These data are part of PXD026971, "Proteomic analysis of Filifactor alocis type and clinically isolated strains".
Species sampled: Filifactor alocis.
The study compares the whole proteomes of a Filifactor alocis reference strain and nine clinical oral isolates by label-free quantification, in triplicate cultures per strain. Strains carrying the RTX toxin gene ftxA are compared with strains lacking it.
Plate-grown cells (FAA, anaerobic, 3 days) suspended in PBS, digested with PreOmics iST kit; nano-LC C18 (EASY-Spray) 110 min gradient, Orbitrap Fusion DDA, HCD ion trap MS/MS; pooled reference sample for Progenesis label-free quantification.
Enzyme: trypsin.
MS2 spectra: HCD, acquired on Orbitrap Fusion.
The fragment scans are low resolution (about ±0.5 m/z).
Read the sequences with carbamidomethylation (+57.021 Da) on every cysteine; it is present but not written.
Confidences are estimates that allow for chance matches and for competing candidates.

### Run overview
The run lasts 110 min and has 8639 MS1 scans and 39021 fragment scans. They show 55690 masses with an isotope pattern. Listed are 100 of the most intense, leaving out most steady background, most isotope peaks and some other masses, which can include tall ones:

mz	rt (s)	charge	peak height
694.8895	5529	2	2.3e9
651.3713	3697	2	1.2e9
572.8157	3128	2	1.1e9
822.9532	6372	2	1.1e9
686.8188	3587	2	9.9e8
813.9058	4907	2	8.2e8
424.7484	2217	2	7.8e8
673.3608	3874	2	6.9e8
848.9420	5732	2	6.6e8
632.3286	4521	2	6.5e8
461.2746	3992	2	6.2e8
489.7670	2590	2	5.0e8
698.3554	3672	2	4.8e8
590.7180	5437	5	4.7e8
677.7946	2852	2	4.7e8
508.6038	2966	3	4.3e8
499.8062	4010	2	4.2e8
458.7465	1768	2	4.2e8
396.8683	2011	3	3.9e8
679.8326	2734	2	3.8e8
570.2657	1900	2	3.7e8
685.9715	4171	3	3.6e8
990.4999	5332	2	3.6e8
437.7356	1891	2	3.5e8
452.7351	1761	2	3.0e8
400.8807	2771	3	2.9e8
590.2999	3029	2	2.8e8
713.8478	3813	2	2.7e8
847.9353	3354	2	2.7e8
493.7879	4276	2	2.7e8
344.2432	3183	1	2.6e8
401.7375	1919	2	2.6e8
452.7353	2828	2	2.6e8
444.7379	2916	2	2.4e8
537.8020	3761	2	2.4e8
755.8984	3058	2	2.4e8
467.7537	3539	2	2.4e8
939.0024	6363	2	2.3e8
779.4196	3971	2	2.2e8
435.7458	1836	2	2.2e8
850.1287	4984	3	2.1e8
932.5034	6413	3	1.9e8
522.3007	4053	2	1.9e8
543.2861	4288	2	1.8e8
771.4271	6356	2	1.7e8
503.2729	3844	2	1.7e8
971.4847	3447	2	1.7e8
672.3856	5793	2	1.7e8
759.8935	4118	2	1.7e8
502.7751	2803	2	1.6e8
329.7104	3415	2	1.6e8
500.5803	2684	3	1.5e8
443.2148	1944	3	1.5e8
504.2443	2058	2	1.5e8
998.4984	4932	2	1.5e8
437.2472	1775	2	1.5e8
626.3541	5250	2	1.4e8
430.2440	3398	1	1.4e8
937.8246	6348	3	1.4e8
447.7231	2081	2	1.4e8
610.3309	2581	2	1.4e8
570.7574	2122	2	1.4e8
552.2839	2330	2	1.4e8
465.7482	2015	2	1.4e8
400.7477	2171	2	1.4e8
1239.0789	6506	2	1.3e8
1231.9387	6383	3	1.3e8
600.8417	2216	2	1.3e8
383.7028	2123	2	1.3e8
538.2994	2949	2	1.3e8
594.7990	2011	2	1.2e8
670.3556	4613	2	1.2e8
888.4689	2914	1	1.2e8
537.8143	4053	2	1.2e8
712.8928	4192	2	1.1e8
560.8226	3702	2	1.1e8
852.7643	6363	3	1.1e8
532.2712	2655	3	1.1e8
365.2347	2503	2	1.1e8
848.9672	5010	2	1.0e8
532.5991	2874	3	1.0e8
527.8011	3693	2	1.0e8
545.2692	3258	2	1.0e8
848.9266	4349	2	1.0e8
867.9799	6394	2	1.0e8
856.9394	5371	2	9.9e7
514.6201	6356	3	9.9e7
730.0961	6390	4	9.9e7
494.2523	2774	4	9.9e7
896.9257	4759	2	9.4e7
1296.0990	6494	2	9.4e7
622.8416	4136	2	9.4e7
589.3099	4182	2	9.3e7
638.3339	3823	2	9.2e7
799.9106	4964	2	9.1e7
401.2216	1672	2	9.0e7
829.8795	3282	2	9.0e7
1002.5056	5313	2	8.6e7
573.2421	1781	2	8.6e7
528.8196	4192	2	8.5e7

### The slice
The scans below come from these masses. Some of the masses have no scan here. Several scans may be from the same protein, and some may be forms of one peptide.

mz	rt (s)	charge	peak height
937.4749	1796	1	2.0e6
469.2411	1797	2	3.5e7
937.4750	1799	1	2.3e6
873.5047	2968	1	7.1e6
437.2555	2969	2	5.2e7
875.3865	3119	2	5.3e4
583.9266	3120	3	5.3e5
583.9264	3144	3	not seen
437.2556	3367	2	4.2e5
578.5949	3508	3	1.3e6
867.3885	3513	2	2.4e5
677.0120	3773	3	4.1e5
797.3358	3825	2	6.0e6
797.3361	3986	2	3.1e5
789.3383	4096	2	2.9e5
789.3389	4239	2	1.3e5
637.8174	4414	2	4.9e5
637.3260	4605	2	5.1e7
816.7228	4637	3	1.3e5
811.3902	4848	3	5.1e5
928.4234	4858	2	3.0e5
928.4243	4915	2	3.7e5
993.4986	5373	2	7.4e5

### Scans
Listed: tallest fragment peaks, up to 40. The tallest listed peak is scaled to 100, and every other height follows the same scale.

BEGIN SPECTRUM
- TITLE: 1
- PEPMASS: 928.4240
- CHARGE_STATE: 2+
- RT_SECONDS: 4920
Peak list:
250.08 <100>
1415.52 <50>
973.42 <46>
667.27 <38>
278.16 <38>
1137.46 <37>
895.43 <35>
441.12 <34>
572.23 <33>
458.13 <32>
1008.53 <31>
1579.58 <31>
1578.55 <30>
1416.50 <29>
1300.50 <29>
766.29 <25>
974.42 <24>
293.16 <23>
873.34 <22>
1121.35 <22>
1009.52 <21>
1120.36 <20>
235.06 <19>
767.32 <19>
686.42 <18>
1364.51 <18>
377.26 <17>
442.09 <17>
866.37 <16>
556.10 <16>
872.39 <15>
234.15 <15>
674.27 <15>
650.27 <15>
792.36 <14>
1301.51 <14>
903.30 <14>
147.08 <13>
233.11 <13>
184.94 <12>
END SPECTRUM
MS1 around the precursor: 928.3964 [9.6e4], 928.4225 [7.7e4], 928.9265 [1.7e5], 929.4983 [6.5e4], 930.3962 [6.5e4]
Matches: {"NYYDYEIEVSFQASK": "99%"}
From: Copper amine oxidase-like N-terminal domain-containing protein (HMPREF0389_01489, D6GTQ0)
Ions assigned:
| m/z | ion |
|---|---|
| 250.08 | a2 |
| 1415.52 | y12 |
| 667.27 | y6 |
| 278.16 | b2 |
| 1137.46 | y10 |
| 895.43 | y8 |
| 441.12 | b3 |
| 1008.53 | y9 |
| 1579.58 | y13 isotope |
| 1578.55 | y13 |
| 1416.50 | y12 isotope |
| 1300.50 | y11 |
| 766.29 | y7 |
| 1009.52 | y9 isotope |
| 1120.36 | y10-NH3 |
| 556.10 | b4 |
| 234.15 | y2 |
| 650.27 | y6-NH3 |
| 1301.51 | y11 isotope |
| 147.08 | y1 |

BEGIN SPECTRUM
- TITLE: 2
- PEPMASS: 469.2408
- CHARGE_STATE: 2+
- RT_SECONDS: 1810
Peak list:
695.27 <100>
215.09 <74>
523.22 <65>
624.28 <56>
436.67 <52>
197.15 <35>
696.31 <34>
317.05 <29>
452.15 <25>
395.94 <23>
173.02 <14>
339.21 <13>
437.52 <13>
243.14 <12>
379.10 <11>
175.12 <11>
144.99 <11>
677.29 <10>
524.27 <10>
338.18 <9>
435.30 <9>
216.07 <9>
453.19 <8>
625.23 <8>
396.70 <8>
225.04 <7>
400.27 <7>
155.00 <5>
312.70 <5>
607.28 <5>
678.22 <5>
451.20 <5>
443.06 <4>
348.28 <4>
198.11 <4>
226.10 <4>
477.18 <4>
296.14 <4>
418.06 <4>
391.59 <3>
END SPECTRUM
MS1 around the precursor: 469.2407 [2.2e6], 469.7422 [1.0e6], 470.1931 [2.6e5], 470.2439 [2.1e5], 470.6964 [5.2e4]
Matches: {"EIATANYR": "99%"}
From: Copper amine oxidase-like N-terminal domain-containing protein (HMPREF0389_01489, D6GTQ0)
Ions assigned:
| m/z | ion |
|---|---|
| 695.27 | y6 |
| 215.09 | a2 |
| 523.22 | y4 |
| 624.28 | y5 |
| 696.31 | y6 isotope |
| 452.15 | y3 |
| 243.14 | b2 |
| 175.12 | y1 |
| 677.29 | y6-H2O |
| 524.27 | y4 isotope |
| 338.18 | y2 |
| 453.19 | y3 isotope |
| 625.23 | y5 isotope |
| 225.04 | b2-H2O |
| 312.70 | y5 2+ |
| 607.28 | y5-NH3 |
| 348.28 | y6 2+ |
| 296.14 | b3-H2O |

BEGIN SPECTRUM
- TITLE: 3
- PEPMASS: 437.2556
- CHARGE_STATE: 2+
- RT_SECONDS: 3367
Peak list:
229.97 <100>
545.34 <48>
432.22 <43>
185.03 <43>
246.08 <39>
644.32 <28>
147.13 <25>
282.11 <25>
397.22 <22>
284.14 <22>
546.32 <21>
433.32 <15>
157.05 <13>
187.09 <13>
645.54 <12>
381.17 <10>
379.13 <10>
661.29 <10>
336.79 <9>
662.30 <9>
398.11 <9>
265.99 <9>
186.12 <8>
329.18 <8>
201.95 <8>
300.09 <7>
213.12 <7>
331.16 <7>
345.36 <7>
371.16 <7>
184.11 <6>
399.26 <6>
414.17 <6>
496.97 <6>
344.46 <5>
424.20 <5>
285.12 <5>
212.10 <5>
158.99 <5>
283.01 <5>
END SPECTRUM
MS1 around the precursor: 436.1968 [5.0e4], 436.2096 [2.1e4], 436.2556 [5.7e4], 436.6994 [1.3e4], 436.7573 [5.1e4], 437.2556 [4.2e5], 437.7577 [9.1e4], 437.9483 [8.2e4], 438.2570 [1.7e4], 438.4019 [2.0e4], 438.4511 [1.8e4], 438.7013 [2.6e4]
Matches: {"DNVISVVK": "99%"}
From: Copper amine oxidase-like N-terminal domain-containing protein (HMPREF0389_01489, D6GTQ0)
Ions assigned:
| m/z | ion |
|---|---|
| 229.97 | b2 |
| 545.34 | y5 |
| 432.22 | y4 |
| 246.08 | y2 |
| 644.32 | y6 |
| 147.13 | y1 |
| 546.32 | y5 isotope |
| 433.32 | y4 isotope |
| 329.18 | b3 |
| 201.95 | a2 |
| 213.12 | b2-NH3 |
| 345.36 | y3 |
| 424.20 | b4-H2O |
| 212.10 | b2-H2O |

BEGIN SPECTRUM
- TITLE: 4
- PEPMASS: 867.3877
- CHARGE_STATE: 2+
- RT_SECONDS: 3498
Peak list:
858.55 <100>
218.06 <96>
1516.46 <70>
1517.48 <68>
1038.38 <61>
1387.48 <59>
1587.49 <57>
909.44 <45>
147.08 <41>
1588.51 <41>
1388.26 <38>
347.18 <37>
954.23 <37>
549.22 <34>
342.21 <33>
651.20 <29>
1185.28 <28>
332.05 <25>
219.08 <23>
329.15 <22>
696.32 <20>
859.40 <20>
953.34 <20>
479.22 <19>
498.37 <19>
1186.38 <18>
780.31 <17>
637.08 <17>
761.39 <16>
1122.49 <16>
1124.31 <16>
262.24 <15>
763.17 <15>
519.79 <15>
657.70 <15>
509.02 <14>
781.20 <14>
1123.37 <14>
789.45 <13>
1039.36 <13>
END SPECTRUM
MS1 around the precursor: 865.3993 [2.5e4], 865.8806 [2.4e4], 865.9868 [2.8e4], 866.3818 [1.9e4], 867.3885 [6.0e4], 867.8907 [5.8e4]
Matches: {"RMSYLEEEFSDEAK": "99%"}
From: Copper amine oxidase-like N-terminal domain-containing protein (HMPREF0389_01489, D6GTQ0)
Ions assigned:
| m/z | ion |
|---|---|
| 858.55 | p-H2O 2+ |
| 218.06 | y2 |
| 1516.46 | b12 |
| 1517.48 | b12 isotope |
| 1038.38 | b8 |
| 1387.48 | b11 |
| 1587.49 | b13 |
| 909.44 | b7 |
| 147.08 | y1 |
| 1588.51 | b13 isotope |
| 347.18 | y3 or a3 |
| 954.23 | y8 |
| 549.22 | y5 |
| 651.20 | b5 |
| 1185.28 | b9 |
| 329.15 | y3-H2O |
| 696.32 | y6 |
| 1186.38 | b9 isotope |
| 780.31 | b6 |
| 763.17 | b6-NH3 |
| 519.79 | b8 2+ |
| 789.45 | y13 2+ |
| 1039.36 | b8 isotope |

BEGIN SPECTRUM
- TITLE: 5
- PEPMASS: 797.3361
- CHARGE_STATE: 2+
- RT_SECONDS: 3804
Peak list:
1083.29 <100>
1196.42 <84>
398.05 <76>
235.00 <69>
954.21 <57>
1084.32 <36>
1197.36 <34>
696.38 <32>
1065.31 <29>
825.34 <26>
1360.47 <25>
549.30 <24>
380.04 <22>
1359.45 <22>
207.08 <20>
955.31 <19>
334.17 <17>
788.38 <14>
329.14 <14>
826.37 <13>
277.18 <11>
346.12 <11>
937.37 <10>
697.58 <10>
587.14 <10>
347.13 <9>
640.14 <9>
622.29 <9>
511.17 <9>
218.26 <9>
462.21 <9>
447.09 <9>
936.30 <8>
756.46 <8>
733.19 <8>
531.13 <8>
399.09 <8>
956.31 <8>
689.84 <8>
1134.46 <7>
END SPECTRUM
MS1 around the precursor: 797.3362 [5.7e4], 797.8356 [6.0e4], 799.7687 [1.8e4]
Relative to scan 4, the neutral mass is about 140.10 Da lighter. Shared peaks include scan 4's y2, y5, y6 and y8. Shifted by that mass: that scan's b5 to 511.17 (b4 here), b6 to 640.14 (b5 here).
Matches: {"M[Oxidation]SYLEEEFSDEAK": "99%"}
From: Copper amine oxidase-like N-terminal domain-containing protein (HMPREF0389_01489, D6GTQ0)
Ions assigned:
| m/z | ion |
|---|---|
| 1083.29 | y9 |
| 1196.42 | y10 |
| 398.05 | b3 |
| 235.00 | b2 |
| 954.21 | y8 |
| 1084.32 | y9 isotope |
| 1197.36 | y10 isotope |
| 696.38 | y6 |
| 1065.31 | y9-H2O |
| 825.34 | y7 |
| 549.30 | y5 |
| 380.04 | b3-H2O |
| 1359.45 | y11 |
| 207.08 | a2 |
| 955.31 | y8 isotope |
| 788.38 | p-H2O 2+ |
| 329.14 | y3-H2O |
| 826.37 | y7 isotope |
| 937.37 | y8-NH3 |
| 697.58 | y6 isotope |
| 640.14 | b5 |
| 622.29 | b5-H2O |
| 511.17 | b4 |
| 218.26 | y2 |
| 462.21 | y4 |
| 936.30 | y8-H2O |
| 531.13 | y5-H2O |
| 399.09 | b3 isotope |

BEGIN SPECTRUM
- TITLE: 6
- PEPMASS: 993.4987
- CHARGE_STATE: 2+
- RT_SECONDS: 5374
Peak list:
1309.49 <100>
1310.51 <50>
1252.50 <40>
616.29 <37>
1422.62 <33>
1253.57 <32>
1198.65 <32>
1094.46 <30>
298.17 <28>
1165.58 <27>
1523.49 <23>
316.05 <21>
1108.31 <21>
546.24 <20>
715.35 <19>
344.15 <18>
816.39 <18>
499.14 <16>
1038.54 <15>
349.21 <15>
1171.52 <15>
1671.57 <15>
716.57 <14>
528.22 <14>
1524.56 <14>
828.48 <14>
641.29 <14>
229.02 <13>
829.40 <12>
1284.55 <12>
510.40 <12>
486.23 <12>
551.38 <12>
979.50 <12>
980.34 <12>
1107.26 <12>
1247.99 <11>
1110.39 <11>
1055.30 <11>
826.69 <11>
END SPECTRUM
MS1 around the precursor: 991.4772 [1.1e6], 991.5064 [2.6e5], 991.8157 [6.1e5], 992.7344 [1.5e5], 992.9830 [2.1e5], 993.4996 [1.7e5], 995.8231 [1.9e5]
Matches: no reliable match

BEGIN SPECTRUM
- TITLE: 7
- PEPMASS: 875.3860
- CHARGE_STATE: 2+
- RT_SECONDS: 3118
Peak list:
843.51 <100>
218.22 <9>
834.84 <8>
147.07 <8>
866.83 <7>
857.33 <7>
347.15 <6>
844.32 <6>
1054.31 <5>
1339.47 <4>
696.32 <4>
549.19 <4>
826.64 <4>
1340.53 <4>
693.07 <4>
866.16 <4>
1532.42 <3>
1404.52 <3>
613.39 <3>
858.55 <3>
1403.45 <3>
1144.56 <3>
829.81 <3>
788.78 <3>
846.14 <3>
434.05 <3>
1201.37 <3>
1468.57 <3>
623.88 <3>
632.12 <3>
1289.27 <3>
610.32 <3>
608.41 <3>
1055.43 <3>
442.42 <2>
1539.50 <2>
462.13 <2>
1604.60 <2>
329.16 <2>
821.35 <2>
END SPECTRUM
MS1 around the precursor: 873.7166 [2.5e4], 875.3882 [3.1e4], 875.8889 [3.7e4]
Against scan 4, the neutral mass is about 16.00 Da heavier. The peaks in common include scan 4's y1, y2, y5 and y6. Moved by the same mass: that scan's b8 to 1054.31, b9 to 1201.37, b11 to 1403.45, b12 to 1532.42.
Matches: {"RM[Oxidation]SYLEEEFSDEAK": "90%"}
From: Copper amine oxidase-like N-terminal domain-containing protein (HMPREF0389_01489, D6GTQ0)
Ions assigned:
| m/z | ion |
|---|---|
| 218.22 | y2 |
| 147.07 | y1 |
| 347.15 | y3 |
| 1054.31 | b8 |
| 696.32 | y6 |
| 549.19 | y5 |
| 1532.42 | b12 |
| 1404.52 | b11 isotope |
| 1403.45 | b11 |
| 1201.37 | b9 |
| 1055.43 | b8 isotope |
| 462.13 | y4 |
| 329.16 | y3-H2O |

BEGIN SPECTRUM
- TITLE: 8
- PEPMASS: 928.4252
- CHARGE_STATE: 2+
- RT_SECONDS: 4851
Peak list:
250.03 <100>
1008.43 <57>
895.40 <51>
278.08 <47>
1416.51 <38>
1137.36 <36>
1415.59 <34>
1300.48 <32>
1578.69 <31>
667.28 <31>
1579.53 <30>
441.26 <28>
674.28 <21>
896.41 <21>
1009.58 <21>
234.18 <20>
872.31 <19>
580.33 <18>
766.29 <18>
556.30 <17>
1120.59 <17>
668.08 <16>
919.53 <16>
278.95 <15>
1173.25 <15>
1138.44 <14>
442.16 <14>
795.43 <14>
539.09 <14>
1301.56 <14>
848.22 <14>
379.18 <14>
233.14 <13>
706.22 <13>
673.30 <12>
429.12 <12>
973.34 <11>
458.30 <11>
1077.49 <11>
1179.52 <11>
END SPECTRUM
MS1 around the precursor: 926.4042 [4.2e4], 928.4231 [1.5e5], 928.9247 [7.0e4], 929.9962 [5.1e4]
Same precursor as scan 1. Shared peaks include that scan's y6, y7, y8, y9, y10, y11, y12 and y13.
Matches: {"NYYDYEIEVSFQASK": "99%"}
From: Copper amine oxidase-like N-terminal domain-containing protein (HMPREF0389_01489, D6GTQ0)
Ions assigned:
| m/z | ion |
|---|---|
| 250.03 | a2 |
| 1008.43 | y9 |
| 895.40 | y8 |
| 278.08 | b2 |
| 1416.51 | y12 isotope |
| 1137.36 | y10 |
| 1415.59 | y12 |
| 1300.48 | y11 |
| 1578.69 | y13 |
| 667.28 | y6 |
| 1579.53 | y13 isotope |
| 441.26 | b3 |
| 896.41 | y8 isotope |
| 1009.58 | y9 isotope |
| 234.18 | y2 |
| 580.33 | y5 |
| 766.29 | y7 |
| 556.30 | b4 |
| 1120.59 | y10-NH3 |
| 919.53 | p-H2O 2+ |
| 1138.44 | y10 isotope |
| 539.09 | b4-NH3 |
| 1301.56 | y11 isotope |
| 848.22 | b6 |

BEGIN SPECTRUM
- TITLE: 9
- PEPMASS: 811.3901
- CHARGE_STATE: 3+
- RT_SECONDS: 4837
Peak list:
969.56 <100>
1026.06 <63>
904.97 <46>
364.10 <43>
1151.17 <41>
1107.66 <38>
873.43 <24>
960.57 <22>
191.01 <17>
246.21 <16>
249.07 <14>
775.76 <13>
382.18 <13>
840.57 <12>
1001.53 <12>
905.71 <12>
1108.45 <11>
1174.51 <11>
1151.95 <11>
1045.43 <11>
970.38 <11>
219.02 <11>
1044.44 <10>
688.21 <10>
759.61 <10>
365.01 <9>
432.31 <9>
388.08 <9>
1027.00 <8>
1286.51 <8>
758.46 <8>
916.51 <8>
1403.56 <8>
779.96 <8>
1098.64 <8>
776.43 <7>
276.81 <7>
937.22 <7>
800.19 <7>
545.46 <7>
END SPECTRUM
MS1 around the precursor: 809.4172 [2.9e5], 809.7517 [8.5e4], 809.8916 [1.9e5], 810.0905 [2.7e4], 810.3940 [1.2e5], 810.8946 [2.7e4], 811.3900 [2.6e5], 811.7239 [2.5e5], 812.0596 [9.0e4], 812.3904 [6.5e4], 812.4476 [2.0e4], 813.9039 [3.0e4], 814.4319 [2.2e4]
Compared with scan 3, this peptide measures about 1558.65 Da heavier. Shared peaks include scan 3's y2, y4 and y5.
Matches: {"MSYLEEEFSDEAKDNVISVVK": "99%"}
From: Copper amine oxidase-like N-terminal domain-containing protein (HMPREF0389_01489, D6GTQ0)
Ions assigned:
| m/z | ion |
|---|---|
| 969.56 | y17 2+ |
| 1026.06 | y18 2+ |
| 904.97 | y16 2+ |
| 364.10 | b3-H2O |
| 1151.17 | y20 2+ |
| 1107.66 | y19 2+ |
| 873.43 | y8 |
| 960.57 | y17-H2O 2+ |
| 191.01 | a2 |
| 246.21 | y2 |
| 775.76 | y14 2+ |
| 382.18 | b3 |
| 840.57 | y15 2+ |
| 1001.53 | y9 |
| 219.02 | b2 |
| 1044.44 | b18 2+ |
| 365.01 | b3-H2O isotope |
| 432.31 | y4 |
| 758.46 | y7 |
| 1098.64 | y19-H2O 2+ |
| 545.46 | y5 |

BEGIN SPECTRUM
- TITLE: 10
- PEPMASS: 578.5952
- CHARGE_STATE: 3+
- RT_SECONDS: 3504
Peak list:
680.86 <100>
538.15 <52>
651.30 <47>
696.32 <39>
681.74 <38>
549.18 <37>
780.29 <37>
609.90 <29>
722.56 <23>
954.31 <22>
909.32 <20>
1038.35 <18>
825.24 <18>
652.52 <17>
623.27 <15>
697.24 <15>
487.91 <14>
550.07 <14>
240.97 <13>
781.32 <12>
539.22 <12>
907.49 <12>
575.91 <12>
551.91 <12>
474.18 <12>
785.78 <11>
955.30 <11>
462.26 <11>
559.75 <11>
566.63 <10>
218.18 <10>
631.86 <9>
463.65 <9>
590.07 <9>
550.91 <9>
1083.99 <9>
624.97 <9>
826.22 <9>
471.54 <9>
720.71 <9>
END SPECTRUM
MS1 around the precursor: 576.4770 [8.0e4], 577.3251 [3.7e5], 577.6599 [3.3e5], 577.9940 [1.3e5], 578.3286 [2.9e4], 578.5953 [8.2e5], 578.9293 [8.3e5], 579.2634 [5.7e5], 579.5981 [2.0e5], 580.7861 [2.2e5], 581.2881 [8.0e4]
The same neutral mass as scan 4, at another charge and at about the same time. Recurring here: that scan's b5, b6, b7, b8, y2, y5, y6 and y8.
Matches: {"RMSYLEEEFSDEAK": "99%"}
From: Copper amine oxidase-like N-terminal domain-containing protein (HMPREF0389_01489, D6GTQ0)
Ions assigned:
| m/z | ion |
|---|---|
| 538.15 | b4 |
| 651.30 | b5 |
| 696.32 | y6 |
| 549.18 | y5 |
| 780.29 | b6 |
| 954.31 | y8 |
| 909.32 | b7 |
| 1038.35 | b8 |
| 825.24 | y7 |
| 623.27 | a5 |
| 697.24 | y6 isotope |
| 550.07 | y5 isotope |
| 781.32 | b6 isotope |
| 539.22 | b4 isotope |
| 785.78 | b13-NH3 2+ or b13-H2O 2+ |
| 955.30 | y8 isotope |
| 462.26 | y4 |
| 218.18 | y2 |
| 826.22 | y7 isotope |

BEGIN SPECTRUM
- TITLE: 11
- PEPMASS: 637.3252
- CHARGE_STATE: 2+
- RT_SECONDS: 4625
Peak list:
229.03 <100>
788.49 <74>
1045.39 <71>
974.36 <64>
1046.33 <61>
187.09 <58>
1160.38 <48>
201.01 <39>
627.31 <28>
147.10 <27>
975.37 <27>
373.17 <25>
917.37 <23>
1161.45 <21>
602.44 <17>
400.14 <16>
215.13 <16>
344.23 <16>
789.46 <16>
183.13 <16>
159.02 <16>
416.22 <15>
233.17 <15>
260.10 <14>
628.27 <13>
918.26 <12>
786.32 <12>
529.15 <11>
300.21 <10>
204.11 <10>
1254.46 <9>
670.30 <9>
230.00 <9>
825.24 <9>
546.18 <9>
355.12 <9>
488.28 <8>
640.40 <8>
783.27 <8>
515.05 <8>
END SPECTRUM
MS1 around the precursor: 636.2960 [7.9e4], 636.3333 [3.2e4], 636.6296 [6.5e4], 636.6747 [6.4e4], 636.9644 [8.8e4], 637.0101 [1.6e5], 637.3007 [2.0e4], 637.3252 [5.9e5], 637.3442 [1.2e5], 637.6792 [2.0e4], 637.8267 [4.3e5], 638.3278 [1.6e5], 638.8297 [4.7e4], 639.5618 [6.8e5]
Matches: {"LDAGEWNDIIK": "99%"}
From: Copper amine oxidase-like N-terminal domain-containing protein (HMPREF0389_01489, D6GTQ0)
Ions assigned:
| m/z | ion |
|---|---|
| 229.03 | b2 |
| 788.49 | y6 |
| 1045.39 | y9 |
| 974.36 | y8 |
| 1160.38 | y10 |
| 201.01 | a2 |
| 147.10 | y1 |
| 975.37 | y8 isotope |
| 373.17 | y3 |
| 917.37 | y7 |
| 1161.45 | y10 isotope |
| 602.44 | y5 |
| 789.46 | y6 isotope |
| 159.02 | imm(W) |
| 260.10 | y2 |
| 918.26 | y7 isotope |
| 786.32 | b7 |
| 300.21 | b3 |
| 355.12 | y3-H2O |
| 488.28 | y4 |

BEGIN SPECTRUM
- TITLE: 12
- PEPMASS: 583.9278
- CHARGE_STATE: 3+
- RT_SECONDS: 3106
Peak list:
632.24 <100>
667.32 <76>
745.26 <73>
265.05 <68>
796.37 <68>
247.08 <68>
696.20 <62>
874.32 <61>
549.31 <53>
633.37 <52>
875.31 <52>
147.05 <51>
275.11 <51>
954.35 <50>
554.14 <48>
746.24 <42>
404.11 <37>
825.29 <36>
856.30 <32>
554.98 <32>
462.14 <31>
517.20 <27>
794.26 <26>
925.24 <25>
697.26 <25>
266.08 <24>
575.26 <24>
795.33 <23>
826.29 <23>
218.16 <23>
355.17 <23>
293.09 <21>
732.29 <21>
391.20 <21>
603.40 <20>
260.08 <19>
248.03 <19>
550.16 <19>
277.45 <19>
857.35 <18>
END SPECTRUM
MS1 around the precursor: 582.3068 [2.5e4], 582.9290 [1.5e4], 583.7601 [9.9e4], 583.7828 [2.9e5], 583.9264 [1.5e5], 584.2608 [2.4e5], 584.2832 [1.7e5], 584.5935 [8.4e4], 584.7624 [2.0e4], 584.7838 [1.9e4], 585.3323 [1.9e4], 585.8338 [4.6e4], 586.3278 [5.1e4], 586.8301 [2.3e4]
Same neutral mass as scan 7, at another charge and at about the same time. Recurring here: that scan's y1, y2, y4, y5 and y6.
Matches: {"RM[Oxidation]SYLEEEFSDEAK": "99%"}
From: Copper amine oxidase-like N-terminal domain-containing protein (HMPREF0389_01489, D6GTQ0)
Ions assigned:
| m/z | ion |
|---|---|
| 667.32 | b5 |
| 796.37 | b6 |
| 696.20 | y6 |
| 549.31 | y5 |
| 147.05 | y1 |
| 275.11 | y5 2+ |
| 954.35 | y8 |
| 554.14 | b4 |
| 825.29 | y7 |
| 462.14 | y4 |
| 925.24 | b7 |
| 697.26 | y6 isotope |
| 826.29 | y7 isotope |
| 218.16 | y2 |
| 391.20 | b3 |
| 550.16 | y5 isotope |
| 277.45 | b4 2+ |

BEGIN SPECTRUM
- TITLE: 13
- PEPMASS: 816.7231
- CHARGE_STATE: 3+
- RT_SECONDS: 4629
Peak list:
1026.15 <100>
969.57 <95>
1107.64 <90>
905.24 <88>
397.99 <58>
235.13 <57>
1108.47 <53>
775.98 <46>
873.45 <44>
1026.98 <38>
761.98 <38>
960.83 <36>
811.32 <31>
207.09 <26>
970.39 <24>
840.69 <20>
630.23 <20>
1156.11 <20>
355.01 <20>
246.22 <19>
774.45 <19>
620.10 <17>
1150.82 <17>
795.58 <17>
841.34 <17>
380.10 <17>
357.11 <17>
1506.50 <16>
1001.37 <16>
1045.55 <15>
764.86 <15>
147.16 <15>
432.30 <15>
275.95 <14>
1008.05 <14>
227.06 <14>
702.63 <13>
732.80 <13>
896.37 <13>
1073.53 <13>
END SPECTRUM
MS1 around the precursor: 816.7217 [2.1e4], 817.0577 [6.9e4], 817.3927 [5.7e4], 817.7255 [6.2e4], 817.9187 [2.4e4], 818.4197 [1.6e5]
Relative to scan 9, the neutral mass is about 16.00 Da heavier. The peaks in common include scan 9's y8, y9, y14 2+, y15 2+, y16 2+, y17 2+, y18 2+ and y19 2+. Shifted by that mass: scan 9's b2 to 235.13, b3 to 397.99.
Matches: {"M[Oxidation]SYLEEEFSDEAKDNVISVVK": "99%"}
From: Copper amine oxidase-like N-terminal domain-containing protein (HMPREF0389_01489, D6GTQ0)
Ions assigned:
| m/z | ion |
|---|---|
| 1026.15 | y18 2+ |
| 969.57 | y17 2+ |
| 1107.64 | y19 2+ |
| 905.24 | y16 2+ |
| 397.99 | b3 |
| 235.13 | b2 |
| 775.98 | y14 2+ |
| 873.45 | y8 |
| 207.09 | a2 |
| 840.69 | y15 2+ |
| 246.22 | y2 |
| 380.10 | b3-H2O or y7 2+ |
| 1001.37 | y9 |
| 1045.55 | b8 |
| 147.16 | y1 |
| 432.30 | y4 |
| 702.63 | y13 2+ |
| 896.37 | y16-H2O 2+ or y16-NH3 2+ |

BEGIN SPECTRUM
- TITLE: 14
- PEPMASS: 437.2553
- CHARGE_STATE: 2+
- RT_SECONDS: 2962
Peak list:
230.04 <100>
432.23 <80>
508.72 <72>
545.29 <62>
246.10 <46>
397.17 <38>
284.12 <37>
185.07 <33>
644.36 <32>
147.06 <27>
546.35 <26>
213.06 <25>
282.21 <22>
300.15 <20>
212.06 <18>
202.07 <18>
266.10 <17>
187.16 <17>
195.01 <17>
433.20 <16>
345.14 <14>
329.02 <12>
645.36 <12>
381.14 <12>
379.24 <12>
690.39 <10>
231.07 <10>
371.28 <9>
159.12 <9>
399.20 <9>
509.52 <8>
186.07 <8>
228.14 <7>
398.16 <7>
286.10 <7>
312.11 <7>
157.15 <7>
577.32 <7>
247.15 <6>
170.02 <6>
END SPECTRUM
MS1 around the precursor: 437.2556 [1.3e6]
The same precursor as scan 3, but 7 min earlier. Recurring here: scan 3's b2, b3, y1, y2, y3, y4, y5 and y6.
Matches: {"DNVISVVK": "99%"}
From: Copper amine oxidase-like N-terminal domain-containing protein (HMPREF0389_01489, D6GTQ0)
Ions assigned:
| m/z | ion |
|---|---|
| 230.04 | b2 |
| 432.23 | y4 |
| 545.29 | y5 |
| 246.10 | y2 |
| 644.36 | y6 |
| 147.06 | y1 |
| 546.35 | y5 isotope |
| 213.06 | b2-NH3 |
| 212.06 | b2-H2O |
| 202.07 | a2 |
| 433.20 | y4 isotope |
| 345.14 | y3 |
| 329.02 | b3 |
| 645.36 | y6 isotope |
| 228.14 | y2-H2O |
| 312.11 | b3-NH3 |

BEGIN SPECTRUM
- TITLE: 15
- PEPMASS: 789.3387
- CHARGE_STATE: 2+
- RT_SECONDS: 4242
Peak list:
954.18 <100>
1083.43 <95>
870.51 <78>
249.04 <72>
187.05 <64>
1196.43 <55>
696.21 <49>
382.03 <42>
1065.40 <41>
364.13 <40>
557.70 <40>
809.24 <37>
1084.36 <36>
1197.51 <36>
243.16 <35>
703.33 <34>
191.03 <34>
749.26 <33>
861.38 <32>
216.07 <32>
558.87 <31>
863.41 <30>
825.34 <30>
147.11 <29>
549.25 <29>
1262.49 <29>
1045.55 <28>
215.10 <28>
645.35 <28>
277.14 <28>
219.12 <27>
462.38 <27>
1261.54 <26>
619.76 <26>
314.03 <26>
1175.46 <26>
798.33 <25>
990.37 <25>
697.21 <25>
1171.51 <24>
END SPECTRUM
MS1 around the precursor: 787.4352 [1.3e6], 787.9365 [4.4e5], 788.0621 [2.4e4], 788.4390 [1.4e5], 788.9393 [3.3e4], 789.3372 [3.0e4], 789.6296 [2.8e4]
Relative to scan 5, the neutral mass is about 15.99 Da lighter. Shared peaks include that scan's y4, y5, y6, y7, y8, y9 and y10. Shifted by that mass: that scan's b2 to 219.12, b3 to 382.03.
Matches: {"MSYLEEEFSDEAK": "99%"}
From: Copper amine oxidase-like N-terminal domain-containing protein (HMPREF0389_01489, D6GTQ0)
Ions assigned:
| m/z | ion |
|---|---|
| 954.18 | y8 |
| 1083.43 | y9 |
| 1196.43 | y10 |
| 696.21 | y6 |
| 382.03 | b3 |
| 364.13 | b3-H2O |
| 1084.36 | y9 isotope |
| 1197.51 | y10 isotope |
| 191.03 | a2 |
| 825.34 | y7 |
| 147.11 | y1 |
| 549.25 | y5 |
| 219.12 | b2 |
| 462.38 | y4 |
| 697.21 | y6 isotope |

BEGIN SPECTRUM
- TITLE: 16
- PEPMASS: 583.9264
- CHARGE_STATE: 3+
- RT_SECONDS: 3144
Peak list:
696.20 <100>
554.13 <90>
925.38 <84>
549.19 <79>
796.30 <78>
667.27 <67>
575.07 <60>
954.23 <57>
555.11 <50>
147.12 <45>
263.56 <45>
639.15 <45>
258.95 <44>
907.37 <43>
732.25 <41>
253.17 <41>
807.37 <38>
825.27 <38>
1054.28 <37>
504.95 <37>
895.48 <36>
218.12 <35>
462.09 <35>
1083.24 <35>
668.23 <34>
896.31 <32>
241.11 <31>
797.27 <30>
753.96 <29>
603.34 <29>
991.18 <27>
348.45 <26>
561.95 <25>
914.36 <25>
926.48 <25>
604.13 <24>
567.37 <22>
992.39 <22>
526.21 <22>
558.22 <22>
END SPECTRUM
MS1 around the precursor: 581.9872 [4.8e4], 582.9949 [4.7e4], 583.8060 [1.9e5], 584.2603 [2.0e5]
The same neutral mass as scan 7, in a different charge state and at about the same time. Recurring here: that scan's b8, y1, y2, y4, y5 and y6.
Matches: {"RM[Oxidation]SYLEEEFSDEAK": "99%"}
From: Copper amine oxidase-like N-terminal domain-containing protein (HMPREF0389_01489, D6GTQ0)
Ions assigned:
| m/z | ion |
|---|---|
| 696.20 | y6 |
| 554.13 | b4 |
| 925.38 | b7 |
| 549.19 | y5 |
| 796.30 | b6 |
| 667.27 | b5 |
| 954.23 | y8 |
| 147.12 | y1 |
| 825.27 | y7 |
| 1054.28 | b8 |
| 218.12 | y2 |
| 462.09 | y4 |
| 1083.24 | y9 |
| 668.23 | b5 isotope |
| 348.45 | y6 2+ |
| 926.48 | b7 isotope |
| 526.21 | a4 |

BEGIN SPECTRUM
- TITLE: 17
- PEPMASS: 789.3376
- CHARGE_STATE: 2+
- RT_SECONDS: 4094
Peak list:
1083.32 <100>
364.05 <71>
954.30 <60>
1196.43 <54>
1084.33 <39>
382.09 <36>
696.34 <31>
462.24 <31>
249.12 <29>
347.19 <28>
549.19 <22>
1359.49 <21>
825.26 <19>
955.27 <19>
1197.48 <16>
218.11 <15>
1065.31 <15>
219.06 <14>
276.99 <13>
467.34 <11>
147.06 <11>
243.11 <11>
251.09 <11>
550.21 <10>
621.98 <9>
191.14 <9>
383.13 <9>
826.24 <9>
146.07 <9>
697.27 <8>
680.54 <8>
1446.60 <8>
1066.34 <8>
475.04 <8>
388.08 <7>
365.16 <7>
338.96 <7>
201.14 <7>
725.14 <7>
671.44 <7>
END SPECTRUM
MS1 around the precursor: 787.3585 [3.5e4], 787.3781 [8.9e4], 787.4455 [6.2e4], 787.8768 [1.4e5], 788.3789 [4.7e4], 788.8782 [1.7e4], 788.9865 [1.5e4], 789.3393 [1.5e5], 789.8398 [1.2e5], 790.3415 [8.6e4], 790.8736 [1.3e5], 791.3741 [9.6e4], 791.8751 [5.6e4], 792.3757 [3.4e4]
The same precursor as scan 15, but 2 min earlier. The peaks in common include scan 15's y1, y4, y5, y6, y7, y8, y9 and y10.
Matches: {"MSYLEEEFSDEAK": "99%"}
From: Copper amine oxidase-like N-terminal domain-containing protein (HMPREF0389_01489, D6GTQ0)
Ions assigned:
| m/z | ion |
|---|---|
| 1083.32 | y9 |
| 364.05 | b3-H2O |
| 954.30 | y8 |
| 1196.43 | y10 |
| 1084.33 | y9 isotope |
| 382.09 | b3 |
| 696.34 | y6 |
| 462.24 | y4 |
| 347.19 | y3 |
| 549.19 | y5 |
| 1359.49 | y11 |
| 825.26 | y7 |
| 955.27 | y8 isotope |
| 1197.48 | y10 isotope |
| 218.11 | y2 |
| 1065.31 | y9-H2O |
| 219.06 | b2 |
| 147.06 | y1 |
| 550.21 | y5 isotope |
| 191.14 | a2 |
| 383.13 | b3 isotope |
| 826.24 | y7 isotope |
| 697.27 | y6 isotope |
| 680.54 | y11 2+ |
| 1446.60 | y12 |
| 365.16 | b3-H2O isotope |
| 725.14 | a6 |
| 671.44 | y11-H2O 2+ |

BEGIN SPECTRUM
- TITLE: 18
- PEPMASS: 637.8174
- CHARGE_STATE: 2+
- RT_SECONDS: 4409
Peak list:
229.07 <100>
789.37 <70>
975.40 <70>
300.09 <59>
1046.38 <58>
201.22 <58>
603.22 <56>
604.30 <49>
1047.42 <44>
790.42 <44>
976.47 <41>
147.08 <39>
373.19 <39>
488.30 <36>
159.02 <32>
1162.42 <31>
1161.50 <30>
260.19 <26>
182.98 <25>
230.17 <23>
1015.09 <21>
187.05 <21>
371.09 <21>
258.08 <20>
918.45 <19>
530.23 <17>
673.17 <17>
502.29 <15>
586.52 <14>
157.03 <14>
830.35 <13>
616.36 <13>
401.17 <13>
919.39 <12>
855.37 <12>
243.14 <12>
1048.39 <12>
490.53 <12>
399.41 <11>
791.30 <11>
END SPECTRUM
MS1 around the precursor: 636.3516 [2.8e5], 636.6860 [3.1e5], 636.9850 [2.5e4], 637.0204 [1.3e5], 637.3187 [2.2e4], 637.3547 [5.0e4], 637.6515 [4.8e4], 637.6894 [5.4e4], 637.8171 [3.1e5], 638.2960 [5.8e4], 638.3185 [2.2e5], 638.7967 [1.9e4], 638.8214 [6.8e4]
Against scan 11, the neutral mass is about 0.98 Da heavier. The peaks in common include scan 11's b2, b3, y1, y2, y3 and y4.
Matches: {"LDAGEWN[Deamidated]DIIK": "99%"}
From: Copper amine oxidase-like N-terminal domain-containing protein (HMPREF0389_01489, D6GTQ0)
Ions assigned:
| m/z | ion |
|---|---|
| 229.07 | b2 |
| 789.37 | y6 |
| 975.40 | y8 |
| 300.09 | b3 |
| 1046.38 | y9 |
| 201.22 | a2 |
| 603.22 | y5 |
| 1047.42 | y9 isotope |
| 790.42 | y6 isotope |
| 976.47 | y8 isotope |
| 147.08 | y1 |
| 373.19 | y3 |
| 488.30 | y4 |
| 159.02 | imm(W) |
| 1161.50 | y10 |
| 260.19 | y2 |
| 918.45 | y7 |
| 919.39 | y7 isotope |
| 243.14 | y2-NH3 |

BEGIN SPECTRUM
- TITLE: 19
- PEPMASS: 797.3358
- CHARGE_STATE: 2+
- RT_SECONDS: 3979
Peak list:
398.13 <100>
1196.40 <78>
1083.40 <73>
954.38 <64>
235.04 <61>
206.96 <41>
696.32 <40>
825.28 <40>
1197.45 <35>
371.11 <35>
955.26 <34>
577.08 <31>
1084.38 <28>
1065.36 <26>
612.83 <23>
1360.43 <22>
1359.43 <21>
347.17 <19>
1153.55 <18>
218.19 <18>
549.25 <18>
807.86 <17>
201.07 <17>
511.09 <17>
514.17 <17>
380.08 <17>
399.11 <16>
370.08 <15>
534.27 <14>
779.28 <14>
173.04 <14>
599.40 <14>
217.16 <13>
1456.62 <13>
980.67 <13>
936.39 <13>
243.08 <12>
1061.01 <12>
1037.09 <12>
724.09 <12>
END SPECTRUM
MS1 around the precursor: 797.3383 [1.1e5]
Same precursor as scan 5, but 3 min later. Shared peaks include that scan's b4, y2, y5, y6, y7, y8, y9 and y10.
Matches: {"M[Oxidation]SYLEEEFSDEAK": "99%"}
From: Copper amine oxidase-like N-terminal domain-containing protein (HMPREF0389_01489, D6GTQ0)
Ions assigned:
| m/z | ion |
|---|---|
| 398.13 | b3 |
| 1196.40 | y10 |
| 1083.40 | y9 |
| 954.38 | y8 |
| 235.04 | b2 |
| 206.96 | a2 |
| 696.32 | y6 |
| 825.28 | y7 |
| 1197.45 | y10 isotope |
| 955.26 | y8 isotope |
| 1084.38 | y9 isotope |
| 1065.36 | y9-H2O |
| 1359.43 | y11 or b11-NH3 |
| 347.17 | y3 |
| 218.19 | y2 |
| 549.25 | y5 |
| 201.07 | y2-NH3 |
| 511.09 | b4 |
| 380.08 | b3-H2O |
| 399.11 | b3 isotope |
| 370.08 | a3 |
| 217.16 | b2-H2O |
| 936.39 | y8-H2O |
| 724.09 | y12 2+ |

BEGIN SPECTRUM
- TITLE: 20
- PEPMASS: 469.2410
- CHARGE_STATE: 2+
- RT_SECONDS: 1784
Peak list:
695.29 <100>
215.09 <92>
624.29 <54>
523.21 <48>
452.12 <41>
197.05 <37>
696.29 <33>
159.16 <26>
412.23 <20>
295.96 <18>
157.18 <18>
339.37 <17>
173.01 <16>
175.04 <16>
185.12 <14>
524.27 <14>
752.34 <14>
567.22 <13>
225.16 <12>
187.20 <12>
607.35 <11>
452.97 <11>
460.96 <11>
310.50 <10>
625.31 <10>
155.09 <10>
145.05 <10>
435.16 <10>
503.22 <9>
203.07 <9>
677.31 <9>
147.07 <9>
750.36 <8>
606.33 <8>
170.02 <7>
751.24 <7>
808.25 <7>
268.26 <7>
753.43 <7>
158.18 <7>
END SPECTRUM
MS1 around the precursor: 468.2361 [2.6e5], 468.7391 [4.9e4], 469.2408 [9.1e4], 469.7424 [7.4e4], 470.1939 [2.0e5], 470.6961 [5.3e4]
Same precursor as scan 2 and at about the same time. The peaks in common include scan 2's y1, y3, y4, y5 and y6.
Matches: {"EIATANYR": "99%"}
From: Copper amine oxidase-like N-terminal domain-containing protein (HMPREF0389_01489, D6GTQ0)
Ions assigned:
| m/z | ion |
|---|---|
| 695.29 | y6 |
| 215.09 | a2 |
| 624.29 | y5 |
| 523.21 | y4 |
| 452.12 | y3 |
| 696.29 | y6 isotope |
| 175.04 | y1 |
| 524.27 | y4 isotope |
| 225.16 | b2-H2O |
| 452.97 | y3 isotope |
| 625.31 | y5 isotope |
| 435.16 | y3-NH3 |
| 677.31 | y6-H2O |
| 606.33 | y5-H2O |
| 808.25 | y7 |

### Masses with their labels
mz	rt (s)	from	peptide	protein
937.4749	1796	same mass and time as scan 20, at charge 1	EIATANYR	Copper amine oxidase-like N-terminal domain-containing protein (D6GTQ0)
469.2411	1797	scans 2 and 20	EIATANYR	Copper amine oxidase-like N-terminal domain-containing protein (D6GTQ0)
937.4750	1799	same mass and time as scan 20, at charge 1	EIATANYR	Copper amine oxidase-like N-terminal domain-containing protein (D6GTQ0)
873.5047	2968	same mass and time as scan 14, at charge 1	DNVISVVK	Copper amine oxidase-like N-terminal domain-containing protein (D6GTQ0)
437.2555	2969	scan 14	DNVISVVK	Copper amine oxidase-like N-terminal domain-containing protein (D6GTQ0)
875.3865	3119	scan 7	RM[Oxidation]SYLEEEFSDEAK	Copper amine oxidase-like N-terminal domain-containing protein (D6GTQ0)
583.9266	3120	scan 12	RM[Oxidation]SYLEEEFSDEAK	Copper amine oxidase-like N-terminal domain-containing protein (D6GTQ0)
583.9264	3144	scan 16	RM[Oxidation]SYLEEEFSDEAK	Copper amine oxidase-like N-terminal domain-containing protein (D6GTQ0)
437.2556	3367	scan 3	DNVISVVK	Copper amine oxidase-like N-terminal domain-containing protein (D6GTQ0)
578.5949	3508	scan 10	RMSYLEEEFSDEAK	Copper amine oxidase-like N-terminal domain-containing protein (D6GTQ0)
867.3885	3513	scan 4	RMSYLEEEFSDEAK	Copper amine oxidase-like N-terminal domain-containing protein (D6GTQ0)
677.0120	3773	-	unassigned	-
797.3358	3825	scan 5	M[Oxidation]SYLEEEFSDEAK	Copper amine oxidase-like N-terminal domain-containing protein (D6GTQ0)
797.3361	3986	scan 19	M[Oxidation]SYLEEEFSDEAK	Copper amine oxidase-like N-terminal domain-containing protein (D6GTQ0)
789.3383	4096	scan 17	MSYLEEEFSDEAK	Copper amine oxidase-like N-terminal domain-containing protein (D6GTQ0)
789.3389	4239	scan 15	MSYLEEEFSDEAK	Copper amine oxidase-like N-terminal domain-containing protein (D6GTQ0)
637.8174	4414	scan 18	LDAGEWN[Deamidated]DIIK	Copper amine oxidase-like N-terminal domain-containing protein (D6GTQ0)
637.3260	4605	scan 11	LDAGEWNDIIK	Copper amine oxidase-like N-terminal domain-containing protein (D6GTQ0)
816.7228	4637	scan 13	M[Oxidation]SYLEEEFSDEAKDNVISVVK	Copper amine oxidase-like N-terminal domain-containing protein (D6GTQ0)
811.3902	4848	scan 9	MSYLEEEFSDEAKDNVISVVK	Copper amine oxidase-like N-terminal domain-containing protein (D6GTQ0)
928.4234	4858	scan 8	NYYDYEIEVSFQASK	Copper amine oxidase-like N-terminal domain-containing protein (D6GTQ0)
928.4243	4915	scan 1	NYYDYEIEVSFQASK	Copper amine oxidase-like N-terminal domain-containing protein (D6GTQ0)
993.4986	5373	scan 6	unassigned	-

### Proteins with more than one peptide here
- Scans 1, 2, 3, 4, 5, 7, 8, 9, 10, 11, 12, 13, 14, 15, 16, 17, 18, 19 and 20: 7 peptides of Copper amine oxidase-like N-terminal domain-containing protein (HMPREF0389_01489, D6GTQ0). These scans cover residues 205-215, 218-239, 244-258 and 267-274 of its 287 residues.